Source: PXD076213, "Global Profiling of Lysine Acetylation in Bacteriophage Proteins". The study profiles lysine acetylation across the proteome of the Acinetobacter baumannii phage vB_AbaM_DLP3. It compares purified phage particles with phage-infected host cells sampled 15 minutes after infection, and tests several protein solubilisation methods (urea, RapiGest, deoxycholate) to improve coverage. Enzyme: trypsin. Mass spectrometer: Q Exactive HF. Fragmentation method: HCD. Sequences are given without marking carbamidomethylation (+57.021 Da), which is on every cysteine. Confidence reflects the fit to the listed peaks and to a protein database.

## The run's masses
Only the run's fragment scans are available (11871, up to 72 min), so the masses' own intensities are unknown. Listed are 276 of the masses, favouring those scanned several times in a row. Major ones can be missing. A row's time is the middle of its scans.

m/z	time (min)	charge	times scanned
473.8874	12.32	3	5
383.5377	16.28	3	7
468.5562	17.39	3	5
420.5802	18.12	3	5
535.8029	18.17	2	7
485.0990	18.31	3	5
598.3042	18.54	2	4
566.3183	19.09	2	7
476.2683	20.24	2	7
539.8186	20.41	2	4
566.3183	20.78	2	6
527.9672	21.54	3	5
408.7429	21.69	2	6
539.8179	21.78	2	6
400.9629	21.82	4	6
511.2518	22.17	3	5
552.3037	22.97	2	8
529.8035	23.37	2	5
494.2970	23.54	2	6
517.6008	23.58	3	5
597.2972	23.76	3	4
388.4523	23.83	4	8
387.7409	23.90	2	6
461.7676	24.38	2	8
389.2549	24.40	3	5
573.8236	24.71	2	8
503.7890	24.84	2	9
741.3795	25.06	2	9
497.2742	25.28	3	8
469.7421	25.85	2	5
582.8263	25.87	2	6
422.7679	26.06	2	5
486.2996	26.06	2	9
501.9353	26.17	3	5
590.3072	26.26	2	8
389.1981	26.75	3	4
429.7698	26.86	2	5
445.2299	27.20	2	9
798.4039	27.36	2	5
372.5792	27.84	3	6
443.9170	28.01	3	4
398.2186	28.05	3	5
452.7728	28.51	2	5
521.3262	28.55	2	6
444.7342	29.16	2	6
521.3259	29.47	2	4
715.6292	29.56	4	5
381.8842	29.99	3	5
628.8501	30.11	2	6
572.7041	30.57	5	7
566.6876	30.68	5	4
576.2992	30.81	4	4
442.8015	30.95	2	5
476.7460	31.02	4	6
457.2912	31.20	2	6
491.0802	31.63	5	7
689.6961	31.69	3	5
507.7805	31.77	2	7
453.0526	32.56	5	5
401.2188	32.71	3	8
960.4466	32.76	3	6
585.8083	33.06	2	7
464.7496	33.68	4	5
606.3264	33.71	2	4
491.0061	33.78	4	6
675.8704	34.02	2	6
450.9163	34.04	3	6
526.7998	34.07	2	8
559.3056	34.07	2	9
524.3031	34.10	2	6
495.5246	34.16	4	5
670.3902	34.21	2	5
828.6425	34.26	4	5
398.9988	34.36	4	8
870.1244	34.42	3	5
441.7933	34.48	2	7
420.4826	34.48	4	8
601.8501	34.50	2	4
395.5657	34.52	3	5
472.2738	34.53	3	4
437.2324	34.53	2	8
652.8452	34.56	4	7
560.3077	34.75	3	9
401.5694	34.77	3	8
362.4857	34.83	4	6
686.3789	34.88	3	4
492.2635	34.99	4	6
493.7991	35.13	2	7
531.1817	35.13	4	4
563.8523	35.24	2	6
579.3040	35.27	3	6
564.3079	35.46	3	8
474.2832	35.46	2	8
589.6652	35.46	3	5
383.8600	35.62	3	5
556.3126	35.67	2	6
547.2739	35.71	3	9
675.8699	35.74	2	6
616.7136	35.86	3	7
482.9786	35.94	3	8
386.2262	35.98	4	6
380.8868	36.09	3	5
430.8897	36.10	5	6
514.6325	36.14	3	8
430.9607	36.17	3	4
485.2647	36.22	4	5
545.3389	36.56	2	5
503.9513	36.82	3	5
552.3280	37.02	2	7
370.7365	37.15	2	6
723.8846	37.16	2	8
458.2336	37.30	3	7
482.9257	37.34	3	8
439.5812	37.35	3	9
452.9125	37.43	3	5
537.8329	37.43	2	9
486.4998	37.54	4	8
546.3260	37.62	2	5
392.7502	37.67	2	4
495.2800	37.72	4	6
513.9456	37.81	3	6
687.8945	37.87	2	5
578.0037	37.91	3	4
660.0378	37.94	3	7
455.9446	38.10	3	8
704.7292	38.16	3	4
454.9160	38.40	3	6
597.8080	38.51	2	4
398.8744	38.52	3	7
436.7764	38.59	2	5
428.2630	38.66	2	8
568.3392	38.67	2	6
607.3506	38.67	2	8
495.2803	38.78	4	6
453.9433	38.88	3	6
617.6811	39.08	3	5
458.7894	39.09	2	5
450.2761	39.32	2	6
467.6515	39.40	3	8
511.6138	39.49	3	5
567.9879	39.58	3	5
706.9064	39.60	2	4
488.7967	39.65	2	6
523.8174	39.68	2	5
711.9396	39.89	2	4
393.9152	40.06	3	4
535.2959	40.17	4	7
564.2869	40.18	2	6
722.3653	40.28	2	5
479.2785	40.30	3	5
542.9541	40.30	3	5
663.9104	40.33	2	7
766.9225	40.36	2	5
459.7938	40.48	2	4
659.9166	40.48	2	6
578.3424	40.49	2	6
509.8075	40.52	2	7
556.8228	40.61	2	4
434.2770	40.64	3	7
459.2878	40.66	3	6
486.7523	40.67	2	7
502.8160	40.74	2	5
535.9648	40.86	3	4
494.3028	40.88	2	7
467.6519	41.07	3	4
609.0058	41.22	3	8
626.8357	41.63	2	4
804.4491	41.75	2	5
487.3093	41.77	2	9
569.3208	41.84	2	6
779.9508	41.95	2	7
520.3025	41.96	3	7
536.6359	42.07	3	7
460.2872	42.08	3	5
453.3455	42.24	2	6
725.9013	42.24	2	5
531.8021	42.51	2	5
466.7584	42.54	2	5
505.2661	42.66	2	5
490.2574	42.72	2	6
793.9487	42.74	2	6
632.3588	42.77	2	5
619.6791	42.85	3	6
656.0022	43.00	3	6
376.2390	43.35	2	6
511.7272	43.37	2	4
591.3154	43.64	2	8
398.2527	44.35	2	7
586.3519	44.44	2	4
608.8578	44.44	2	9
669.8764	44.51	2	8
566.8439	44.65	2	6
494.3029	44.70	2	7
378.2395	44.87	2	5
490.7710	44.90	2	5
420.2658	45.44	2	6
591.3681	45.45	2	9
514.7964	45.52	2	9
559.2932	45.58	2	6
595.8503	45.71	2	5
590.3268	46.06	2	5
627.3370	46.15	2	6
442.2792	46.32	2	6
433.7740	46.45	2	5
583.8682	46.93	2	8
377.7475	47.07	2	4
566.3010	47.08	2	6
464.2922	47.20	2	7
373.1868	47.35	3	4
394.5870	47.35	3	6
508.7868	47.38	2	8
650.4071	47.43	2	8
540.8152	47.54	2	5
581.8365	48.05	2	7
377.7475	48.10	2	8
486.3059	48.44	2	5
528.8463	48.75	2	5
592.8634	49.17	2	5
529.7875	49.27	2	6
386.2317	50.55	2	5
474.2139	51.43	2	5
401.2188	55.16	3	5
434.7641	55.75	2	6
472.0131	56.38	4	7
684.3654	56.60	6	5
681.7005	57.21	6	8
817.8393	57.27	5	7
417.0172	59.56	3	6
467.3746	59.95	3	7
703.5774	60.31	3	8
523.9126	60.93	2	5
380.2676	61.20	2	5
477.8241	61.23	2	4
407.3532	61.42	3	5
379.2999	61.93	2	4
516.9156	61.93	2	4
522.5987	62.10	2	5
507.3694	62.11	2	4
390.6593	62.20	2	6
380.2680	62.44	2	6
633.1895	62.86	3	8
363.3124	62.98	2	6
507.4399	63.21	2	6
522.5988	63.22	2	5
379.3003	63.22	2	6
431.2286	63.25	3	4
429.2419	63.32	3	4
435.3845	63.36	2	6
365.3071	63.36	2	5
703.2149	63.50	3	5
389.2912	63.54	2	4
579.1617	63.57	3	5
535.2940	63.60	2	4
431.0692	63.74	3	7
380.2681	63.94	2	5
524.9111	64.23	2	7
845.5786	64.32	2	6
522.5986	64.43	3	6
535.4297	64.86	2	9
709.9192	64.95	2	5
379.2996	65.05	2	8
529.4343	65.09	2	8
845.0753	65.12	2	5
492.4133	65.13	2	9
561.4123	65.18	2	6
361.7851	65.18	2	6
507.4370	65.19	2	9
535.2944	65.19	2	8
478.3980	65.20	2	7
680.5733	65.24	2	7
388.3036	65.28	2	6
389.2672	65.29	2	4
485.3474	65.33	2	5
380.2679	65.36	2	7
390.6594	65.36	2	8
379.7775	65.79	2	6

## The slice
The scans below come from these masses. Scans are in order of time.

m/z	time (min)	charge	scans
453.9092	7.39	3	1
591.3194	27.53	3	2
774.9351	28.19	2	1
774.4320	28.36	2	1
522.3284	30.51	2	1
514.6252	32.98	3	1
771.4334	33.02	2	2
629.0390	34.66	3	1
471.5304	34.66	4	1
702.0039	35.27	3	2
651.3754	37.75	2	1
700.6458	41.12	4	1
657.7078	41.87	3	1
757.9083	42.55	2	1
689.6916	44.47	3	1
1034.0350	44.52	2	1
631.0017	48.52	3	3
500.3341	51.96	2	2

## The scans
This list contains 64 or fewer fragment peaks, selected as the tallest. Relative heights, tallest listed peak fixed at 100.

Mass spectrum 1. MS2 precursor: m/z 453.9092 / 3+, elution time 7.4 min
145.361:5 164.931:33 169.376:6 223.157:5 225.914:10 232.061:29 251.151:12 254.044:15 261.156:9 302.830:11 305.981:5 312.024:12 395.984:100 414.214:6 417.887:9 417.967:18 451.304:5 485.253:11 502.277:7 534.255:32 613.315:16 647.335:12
Marked peaks:
223.16: a2
251.15: b2
261.16: y3
414.21: b3
485.25: b4
534.26: y6
613.32: b5
647.34: y7
Proposed peptide: HIYAQVISADGGK with an M+1 precursor [99%]

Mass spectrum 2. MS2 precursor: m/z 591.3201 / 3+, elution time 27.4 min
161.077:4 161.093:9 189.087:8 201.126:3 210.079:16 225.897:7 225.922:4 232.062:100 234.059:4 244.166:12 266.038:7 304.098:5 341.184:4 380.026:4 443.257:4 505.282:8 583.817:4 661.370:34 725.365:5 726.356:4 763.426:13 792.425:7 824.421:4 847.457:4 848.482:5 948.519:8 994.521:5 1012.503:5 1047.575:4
Marked peaks:
161.09: a2
189.09: b2
244.17: y2
341.18: y3-NH3
505.28: y4
661.37: y6
725.37: b7
792.43: y15++
824.42: b8
847.46: y8
948.52: y9
1012.50: b10
1047.58: y10
Proposed peptide: STGQTHIVTSVGVFNPK [99%]

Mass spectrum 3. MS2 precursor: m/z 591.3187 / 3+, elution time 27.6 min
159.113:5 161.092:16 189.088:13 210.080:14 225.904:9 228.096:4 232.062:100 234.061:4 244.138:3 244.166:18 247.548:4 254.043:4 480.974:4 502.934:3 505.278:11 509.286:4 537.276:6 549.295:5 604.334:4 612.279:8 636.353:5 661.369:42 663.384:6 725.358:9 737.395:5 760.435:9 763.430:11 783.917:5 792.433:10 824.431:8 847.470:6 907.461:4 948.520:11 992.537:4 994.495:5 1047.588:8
Same precursor as scan 2 and at about the same time. Recurring here: scan 2's b8, y2, y4, y6, y8, y9, y10 and y15++.
Marked peaks:
161.09: a2
189.09: b2
228.10: b3-H2O
244.17: y2
505.28: y4
612.28: b6
661.37: y6
725.36: b7
760.44: y7
783.92: y15-NH3++
792.43: y15++
824.43: b8
847.47: y8
907.46: b9-H2O
948.52: y9
994.50: b10-H2O
1047.59: y10
Proposed peptide: STGQTHIVTSVGVFNPK [99%]

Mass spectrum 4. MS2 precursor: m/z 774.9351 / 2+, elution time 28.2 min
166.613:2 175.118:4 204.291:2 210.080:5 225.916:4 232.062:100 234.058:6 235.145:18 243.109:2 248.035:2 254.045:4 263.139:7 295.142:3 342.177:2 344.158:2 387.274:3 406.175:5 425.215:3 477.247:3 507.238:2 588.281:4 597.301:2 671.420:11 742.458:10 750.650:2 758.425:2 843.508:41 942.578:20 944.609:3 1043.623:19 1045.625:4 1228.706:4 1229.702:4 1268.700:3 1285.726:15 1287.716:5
Marked peaks:
175.12: y1
235.15: a2
243.11: int GGQ
263.14: b2
344.16: int GGQT
387.27: y3
406.18: int YGGQ
588.28: b6-H2O
671.42: y6
742.46: y7
843.51: y8
942.58: y9
1043.62: y10
1228.71: y12
1229.70: y12 iso1
1268.70: y13-NH3
1285.73: y13
Proposed peptide: VYGGQTVTAGNIIVR with an M+1 precursor [99%]

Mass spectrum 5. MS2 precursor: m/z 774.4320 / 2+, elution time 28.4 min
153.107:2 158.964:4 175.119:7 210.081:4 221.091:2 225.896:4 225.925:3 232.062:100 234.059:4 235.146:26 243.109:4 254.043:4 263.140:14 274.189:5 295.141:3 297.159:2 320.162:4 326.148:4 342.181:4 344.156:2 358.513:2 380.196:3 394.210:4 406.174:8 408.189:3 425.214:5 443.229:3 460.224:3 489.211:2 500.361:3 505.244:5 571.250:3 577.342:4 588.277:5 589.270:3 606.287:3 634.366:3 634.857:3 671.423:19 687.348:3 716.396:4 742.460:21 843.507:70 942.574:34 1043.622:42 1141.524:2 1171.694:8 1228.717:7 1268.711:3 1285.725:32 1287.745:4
Marked peaks:
175.12: y1
221.09: int YG
235.15: a2
243.11: int GGQ
263.14: b2
274.19: y2
320.16: b3
344.16: int GGQT
406.17: int YGGQ
500.36: y4
505.24: b5
577.34: y11-H2O++
588.28: b6-H2O
589.27: b6-NH3
606.29: b6
634.37: y13-H2O++
634.86: y13-NH3++
671.42: y6
687.35: b7-H2O
716.40: y14-NH3++
742.46: y7
843.51: y8
942.57: y9
1043.62: y10
1171.69: y11
1228.72: y12
1268.71: y13-NH3
1285.73: y13
Proposed peptide: VYGGQTVTAGNIIVR [99%]

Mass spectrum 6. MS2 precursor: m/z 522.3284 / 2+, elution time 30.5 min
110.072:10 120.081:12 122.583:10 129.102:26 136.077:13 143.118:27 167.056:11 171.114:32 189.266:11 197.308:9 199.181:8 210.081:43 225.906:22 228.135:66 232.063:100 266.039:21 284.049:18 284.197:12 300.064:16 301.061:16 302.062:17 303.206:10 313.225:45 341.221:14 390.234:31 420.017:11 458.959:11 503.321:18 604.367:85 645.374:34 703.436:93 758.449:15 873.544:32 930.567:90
Marked peaks:
129.10: y1-H2O
143.12: a2
171.11: b2
228.14: b3
303.21: y3
313.23: a4
341.22: b4
390.23: y4
503.32: y5
604.37: y6
703.44: y7
873.54: y9
930.57: y10
Proposed peptide: LGGLVTISGVK [99%]

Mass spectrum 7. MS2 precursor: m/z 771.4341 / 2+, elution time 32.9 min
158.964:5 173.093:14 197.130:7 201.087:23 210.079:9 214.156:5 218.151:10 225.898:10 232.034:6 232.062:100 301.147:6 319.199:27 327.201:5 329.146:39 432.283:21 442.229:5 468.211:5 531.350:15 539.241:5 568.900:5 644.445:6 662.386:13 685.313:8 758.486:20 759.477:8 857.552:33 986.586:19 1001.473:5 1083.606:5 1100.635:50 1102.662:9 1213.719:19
Marked peaks:
173.09: a2
201.09: b2
218.15: y2
301.15: a3
319.20: y3
327.20: int VNI
329.15: b3
432.28: y4
442.23: b4
531.35: y5
539.24: b5-NH3
644.45: y6
662.39: y12-H2O++
685.31: b6
758.49: y7
857.55: y8
986.59: y9
1083.61: y10-NH3
1100.64: y10
1213.72: y11
Proposed peptide: AEQLNEVNIVITAK [99%]

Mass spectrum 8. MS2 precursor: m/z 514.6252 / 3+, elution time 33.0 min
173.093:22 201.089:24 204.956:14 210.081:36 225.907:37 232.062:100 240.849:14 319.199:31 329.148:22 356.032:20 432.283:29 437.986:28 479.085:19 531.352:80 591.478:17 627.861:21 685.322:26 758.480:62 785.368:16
Same neutral mass as scan 7, in a different charge state and at about the same time. Shared peaks include scan 7's b2, b3, b6, y3, y4, y5 and y7.
Marked peaks:
173.09: a2
201.09: b2
319.20: y3
329.15: b3
432.28: y4
531.35: y5
685.32: b6
758.48: y7
Proposed peptide: AEQLNEVNIVITAK [99%]

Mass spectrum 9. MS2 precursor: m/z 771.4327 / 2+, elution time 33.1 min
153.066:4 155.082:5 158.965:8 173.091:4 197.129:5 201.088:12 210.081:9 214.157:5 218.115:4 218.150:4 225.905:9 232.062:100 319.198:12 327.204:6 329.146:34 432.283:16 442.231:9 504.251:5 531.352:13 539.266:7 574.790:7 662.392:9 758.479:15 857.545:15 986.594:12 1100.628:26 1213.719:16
The same precursor as scan 7 and at about the same time. Recurring here: scan 7's y3, y4, y5, y7, y8, y9, y10 and y11.
Marked peaks:
173.09: a2
201.09: b2
218.15: y2
319.20: y3
327.20: int VNI
329.15: b3
432.28: y4
442.23: b4
531.35: y5
662.39: y12-H2O++
758.48: y7
857.55: y8
986.59: y9
1100.63: y10
1213.72: y11
Proposed peptide: AEQLNEVNIVITAK [99%]

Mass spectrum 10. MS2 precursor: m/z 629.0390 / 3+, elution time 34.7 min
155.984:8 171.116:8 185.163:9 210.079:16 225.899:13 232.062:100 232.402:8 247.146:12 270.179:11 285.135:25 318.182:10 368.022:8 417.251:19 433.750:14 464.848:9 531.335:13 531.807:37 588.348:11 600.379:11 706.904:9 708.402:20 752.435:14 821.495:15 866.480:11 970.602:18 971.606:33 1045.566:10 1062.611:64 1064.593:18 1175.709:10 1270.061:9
Marked peaks:
318.18: int FVA
417.25: int FVAV
433.75: y7++
531.81: y9++
588.35: y10++
708.40: b6
752.44: y6
821.50: b7
866.48: y7
1045.57: y9-NH3
1062.61: y9
1175.71: y10
Proposed peptide: KYFVAVIPVNHQLNLK with an M+2 precursor [85%]

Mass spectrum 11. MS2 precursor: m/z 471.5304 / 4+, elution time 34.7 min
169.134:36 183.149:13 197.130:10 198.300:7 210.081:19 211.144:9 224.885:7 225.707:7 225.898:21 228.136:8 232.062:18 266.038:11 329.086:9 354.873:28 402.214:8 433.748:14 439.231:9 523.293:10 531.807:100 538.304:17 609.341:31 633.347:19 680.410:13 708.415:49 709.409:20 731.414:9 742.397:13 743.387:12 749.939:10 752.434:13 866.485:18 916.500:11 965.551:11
Marked peaks:
169.13: int PV-CO
183.15: int IP-CO
197.13: int PV
211.14: int IP
228.14: int LN
354.87: y9+++
433.75: y7++
439.23: b3
523.29: y9-NH3++
531.81: y9++
538.30: b4
609.34: b5
680.41: a6
708.42: b6
752.43: y6
866.49: y7
965.55: y8
Proposed peptide: KYFVAVIPVNHQLNLK [99%]

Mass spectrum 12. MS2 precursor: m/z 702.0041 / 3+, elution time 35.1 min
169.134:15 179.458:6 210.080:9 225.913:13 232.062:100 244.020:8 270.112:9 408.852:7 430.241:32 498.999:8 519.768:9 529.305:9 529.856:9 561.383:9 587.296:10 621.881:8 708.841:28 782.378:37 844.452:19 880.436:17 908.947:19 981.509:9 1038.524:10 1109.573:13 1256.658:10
Marked peaks:
270.11: b3-H2O
430.24: y4
519.77: y10++
529.31: y5
708.84: y13++
782.38: y14++
844.45: y8
880.44: y16++
908.95: y17++
981.51: y9
1038.52: y10
1109.57: y11
1256.66: y12
Proposed peptide: GTEGPVFCFAGHTDVVPTGR [99%]

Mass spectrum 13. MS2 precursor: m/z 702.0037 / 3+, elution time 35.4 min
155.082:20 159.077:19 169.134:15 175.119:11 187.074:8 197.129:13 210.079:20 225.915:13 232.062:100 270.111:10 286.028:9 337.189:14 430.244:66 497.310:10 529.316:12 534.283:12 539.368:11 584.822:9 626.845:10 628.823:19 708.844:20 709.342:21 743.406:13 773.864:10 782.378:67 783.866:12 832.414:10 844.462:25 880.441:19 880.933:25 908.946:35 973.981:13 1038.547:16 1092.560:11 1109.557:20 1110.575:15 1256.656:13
The same precursor as scan 12 and at about the same time. Recurring here: that scan's y8, y10, y11, y12, y13++, y14++, y16++ and y17++.
Marked peaks:
155.08: int GP
159.08: b2
169.13: int PV-CO
175.12: y1
187.07: int EG
197.13: int PV
270.11: b3-H2O
430.24: y4
529.32: y5
628.82: y12++
708.84: y13++
709.34: y13++ iso1
743.41: y7
773.86: y14-NH3++
782.38: y14++
844.46: y8
880.44: y16++
908.95: y17++
1038.55: y10
1092.56: y11-NH3
1109.56: y11
1256.66: y12
Proposed peptide: GTEGPVFCFAGHTDVVPTGR [99%]

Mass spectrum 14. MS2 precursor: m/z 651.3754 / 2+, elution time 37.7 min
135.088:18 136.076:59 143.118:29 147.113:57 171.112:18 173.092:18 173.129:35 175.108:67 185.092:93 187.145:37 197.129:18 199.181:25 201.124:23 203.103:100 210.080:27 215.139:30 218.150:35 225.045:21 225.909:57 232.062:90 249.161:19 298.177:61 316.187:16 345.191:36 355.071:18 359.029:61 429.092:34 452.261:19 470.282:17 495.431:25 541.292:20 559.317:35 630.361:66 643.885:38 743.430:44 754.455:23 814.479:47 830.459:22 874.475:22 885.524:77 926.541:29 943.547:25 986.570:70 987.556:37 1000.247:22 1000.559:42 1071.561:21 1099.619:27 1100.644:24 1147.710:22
Marked peaks:
470.28: y4-H2O
541.29: b4-H2O
559.32: b4
630.36: y6
743.43: b6
814.48: b7
874.48: y8
987.56: y9
Proposed peptide: KWLMLAAEALR [90%]

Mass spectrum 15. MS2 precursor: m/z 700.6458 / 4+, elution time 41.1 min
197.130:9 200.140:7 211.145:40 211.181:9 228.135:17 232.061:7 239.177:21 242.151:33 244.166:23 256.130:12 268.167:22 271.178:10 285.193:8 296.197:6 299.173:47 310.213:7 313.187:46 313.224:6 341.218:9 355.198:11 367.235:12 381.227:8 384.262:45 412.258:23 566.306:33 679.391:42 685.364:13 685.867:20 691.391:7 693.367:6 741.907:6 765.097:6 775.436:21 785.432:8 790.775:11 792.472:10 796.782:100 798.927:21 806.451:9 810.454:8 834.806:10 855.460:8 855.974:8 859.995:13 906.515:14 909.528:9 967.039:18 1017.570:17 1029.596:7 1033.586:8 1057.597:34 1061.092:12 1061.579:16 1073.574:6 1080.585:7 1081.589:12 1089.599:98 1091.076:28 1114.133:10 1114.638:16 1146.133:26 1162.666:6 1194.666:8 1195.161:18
Marked peaks:
200.14: int IN-CO
211.15: int LP
228.14: int IN
242.15: b3
244.17: y2
268.17: int GLP
271.18: a4
299.17: b4
341.22: int INI
355.20: int PLGS
381.23: y3
384.26: a5
412.26: b5
566.31: y5
679.39: y6
775.44: y7-NH3
792.47: y7
796.78: y22+++
810.45: y14++
860.00: y15++
906.52: y8
909.53: y16++
967.04: y17++
1017.57: y18++
1057.60: y20-CH4SO++
1061.09: b21++
1080.59: y20-H2O++
1081.59: b12
1089.60: y20++
1146.13: b23++
1162.67: b13-H2O
1194.67: y22++
1195.16: y22++ iso1
Proposed peptide: AVAGLPLGSTDVVRPTVM(ox)INIIGQHPK [99%]

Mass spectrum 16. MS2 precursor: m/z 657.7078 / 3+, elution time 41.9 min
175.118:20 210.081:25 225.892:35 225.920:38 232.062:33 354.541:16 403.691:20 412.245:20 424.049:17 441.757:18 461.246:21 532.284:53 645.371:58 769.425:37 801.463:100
Marked peaks:
175.12: y1
441.76: b8++
461.25: y4
532.28: y5
645.37: y6
769.43: b7
801.46: y8
Proposed peptide: KDGQIINISSIGVLANATR with an M+1 precursor [90%]

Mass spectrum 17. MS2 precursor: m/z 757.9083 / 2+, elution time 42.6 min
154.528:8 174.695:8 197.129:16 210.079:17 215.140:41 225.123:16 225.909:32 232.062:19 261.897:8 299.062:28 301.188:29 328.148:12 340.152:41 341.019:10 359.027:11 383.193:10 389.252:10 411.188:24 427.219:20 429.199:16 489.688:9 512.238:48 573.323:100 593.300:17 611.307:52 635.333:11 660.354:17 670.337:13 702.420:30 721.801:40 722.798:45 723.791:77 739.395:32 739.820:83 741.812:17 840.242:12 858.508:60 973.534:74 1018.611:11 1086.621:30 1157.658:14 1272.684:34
Marked peaks:
215.14: a2
225.12: b2-H2O
340.15: b3-H2O
389.25: y3
411.19: b4-H2O
429.20: b4
702.42: y6
858.51: y8
973.53: y9
1086.62: y10
1157.66: y11
1272.68: y12
Proposed peptide: EIDALDGVELATLR [99%]

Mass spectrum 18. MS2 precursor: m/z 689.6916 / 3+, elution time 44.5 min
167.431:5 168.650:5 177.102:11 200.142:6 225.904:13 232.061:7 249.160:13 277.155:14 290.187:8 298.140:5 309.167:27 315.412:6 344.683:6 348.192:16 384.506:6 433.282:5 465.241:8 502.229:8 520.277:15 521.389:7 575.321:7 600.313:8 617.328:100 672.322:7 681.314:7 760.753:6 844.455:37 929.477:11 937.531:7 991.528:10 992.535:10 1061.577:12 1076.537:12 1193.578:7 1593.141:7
Marked peaks:
249.16: a2
277.16: b2
298.14: int PEA
309.17: y6++
344.68: y7++
348.19: b3
502.23: int PEAGF
520.28: y5
575.32: b5
617.33: y6
844.46: y9
929.48: b9
991.53: y10
992.54: y10 iso1
1076.54: b10
Proposed peptide: LYAINPEAGFFGVAPGTNTK [90%]

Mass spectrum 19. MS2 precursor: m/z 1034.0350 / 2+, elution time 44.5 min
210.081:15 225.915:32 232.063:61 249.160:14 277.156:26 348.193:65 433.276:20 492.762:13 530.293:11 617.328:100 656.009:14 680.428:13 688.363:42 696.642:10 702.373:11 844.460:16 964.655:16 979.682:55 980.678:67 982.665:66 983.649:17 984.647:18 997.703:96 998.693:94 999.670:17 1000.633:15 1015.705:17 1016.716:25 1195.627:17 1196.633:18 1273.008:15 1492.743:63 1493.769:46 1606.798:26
Same neutral mass as scan 18, at another charge and at about the same time. Shared peaks include that scan's b2, b3, y6 and y9.
Marked peaks:
249.16: a2
277.16: b2
348.19: b3
617.33: y6
688.36: y7
844.46: y9
1195.63: y12
1196.63: y12 iso1
1492.74: y15
1606.80: y16
Proposed peptide: LYAINPEAGFFGVAPGTNTK [90%]

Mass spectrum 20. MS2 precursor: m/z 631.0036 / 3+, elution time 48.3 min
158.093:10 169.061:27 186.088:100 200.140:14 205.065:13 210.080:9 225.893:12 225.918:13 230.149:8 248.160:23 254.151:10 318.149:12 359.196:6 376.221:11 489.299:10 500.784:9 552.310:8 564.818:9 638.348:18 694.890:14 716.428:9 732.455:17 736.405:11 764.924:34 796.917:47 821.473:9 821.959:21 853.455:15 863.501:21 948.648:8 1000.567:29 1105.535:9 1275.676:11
Marked peaks:
158.09: a2
169.06: b2-NH3
186.09: b2
205.07: int GM(ox)
230.15: y2-H2O
248.16: y2
318.15: int IGM(ox)
359.20: y3-NH3
376.22: y3
489.30: y4
500.78: y8++
564.82: y9++
638.35: y10++
694.89: y11++
716.43: y6
764.92: y13-CH4SO++
796.92: y13++
853.46: y14++
863.50: y7
1000.57: y8
1275.68: y10
Proposed peptide: ANIGM(ox)IFQHFNLLQTK [99%]

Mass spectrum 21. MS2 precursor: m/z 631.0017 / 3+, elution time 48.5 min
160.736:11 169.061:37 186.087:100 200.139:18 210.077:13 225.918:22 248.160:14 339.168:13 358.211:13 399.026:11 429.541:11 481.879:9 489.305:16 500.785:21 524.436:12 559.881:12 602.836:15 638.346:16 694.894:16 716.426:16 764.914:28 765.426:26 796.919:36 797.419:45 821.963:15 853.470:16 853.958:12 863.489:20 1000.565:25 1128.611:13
The same precursor as scan 20 and at about the same time. Recurring here: that scan's y6, y7, y8, y8++, y10++, y11++, y13++ and y14++.
Marked peaks:
169.06: b2-NH3
186.09: b2
248.16: y2
339.17: b4-NH3
358.21: y3-H2O
489.31: y4
500.79: y8++
638.35: y10++
694.89: y11++
716.43: y6
764.91: y13-CH4SO++
796.92: y13++
797.42: y13++ iso1
853.47: y14++
863.49: y7
1000.57: y8
1128.61: y9
Proposed peptide: ANIGM(ox)IFQHFNLLQTK [99%]

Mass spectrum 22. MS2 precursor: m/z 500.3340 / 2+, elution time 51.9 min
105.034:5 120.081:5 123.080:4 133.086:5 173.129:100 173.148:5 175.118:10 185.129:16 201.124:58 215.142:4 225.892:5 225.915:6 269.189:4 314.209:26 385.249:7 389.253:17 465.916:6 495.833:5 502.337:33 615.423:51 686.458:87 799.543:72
Marked peaks:
173.13: a2
175.12: y1
185.13: int LA
201.12: b2
215.14: int LT
314.21: b3
385.25: b4
389.25: y3
502.34: y4
615.42: y5
686.46: y6
799.54: y7
Proposed peptide: SLLALLTLR [99%]

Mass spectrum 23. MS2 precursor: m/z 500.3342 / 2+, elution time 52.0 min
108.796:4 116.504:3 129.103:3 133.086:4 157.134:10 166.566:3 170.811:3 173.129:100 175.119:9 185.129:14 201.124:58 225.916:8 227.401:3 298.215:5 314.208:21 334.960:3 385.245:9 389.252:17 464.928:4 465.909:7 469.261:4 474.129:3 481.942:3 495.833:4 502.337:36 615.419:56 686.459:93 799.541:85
The same precursor as scan 22 and at about the same time. Shared peaks include that scan's b3, b4, y1, y3, y4, y5, y6 and y7.
Marked peaks:
157.13: int LA-CO
173.13: a2
175.12: y1
185.13: int LA
201.12: b2
298.22: int LLA
314.21: b3
385.25: b4
389.25: y3
502.34: y4
615.42: y5
686.46: y6
799.54: y7
Proposed peptide: SLLALLTLR [99%]

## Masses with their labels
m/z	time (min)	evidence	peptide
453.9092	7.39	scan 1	HIYAQVISADGGK with an M+1 precursor
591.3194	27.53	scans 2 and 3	STGQTHIVTSVGVFNPK
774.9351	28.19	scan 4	VYGGQTVTAGNIIVR with an M+1 precursor
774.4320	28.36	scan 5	VYGGQTVTAGNIIVR
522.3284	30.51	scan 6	LGGLVTISGVK
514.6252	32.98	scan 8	AEQLNEVNIVITAK
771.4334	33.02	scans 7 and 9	AEQLNEVNIVITAK
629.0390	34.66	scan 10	KYFVAVIPVNHQLNLK with an M+2 precursor
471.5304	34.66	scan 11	KYFVAVIPVNHQLNLK
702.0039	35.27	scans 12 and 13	GTEGPVFCFAGHTDVVPTGR
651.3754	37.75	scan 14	KWLMLAAEALR
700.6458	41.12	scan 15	AVAGLPLGSTDVVRPTVM(ox)INIIGQHPK
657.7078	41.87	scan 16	KDGQIINISSIGVLANATR with an M+1 precursor
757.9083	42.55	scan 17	EIDALDGVELATLR
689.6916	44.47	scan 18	LYAINPEAGFFGVAPGTNTK
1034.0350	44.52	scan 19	LYAINPEAGFFGVAPGTNTK
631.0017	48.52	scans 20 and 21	ANIGM(ox)IFQHFNLLQTK
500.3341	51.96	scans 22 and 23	SLLALLTLR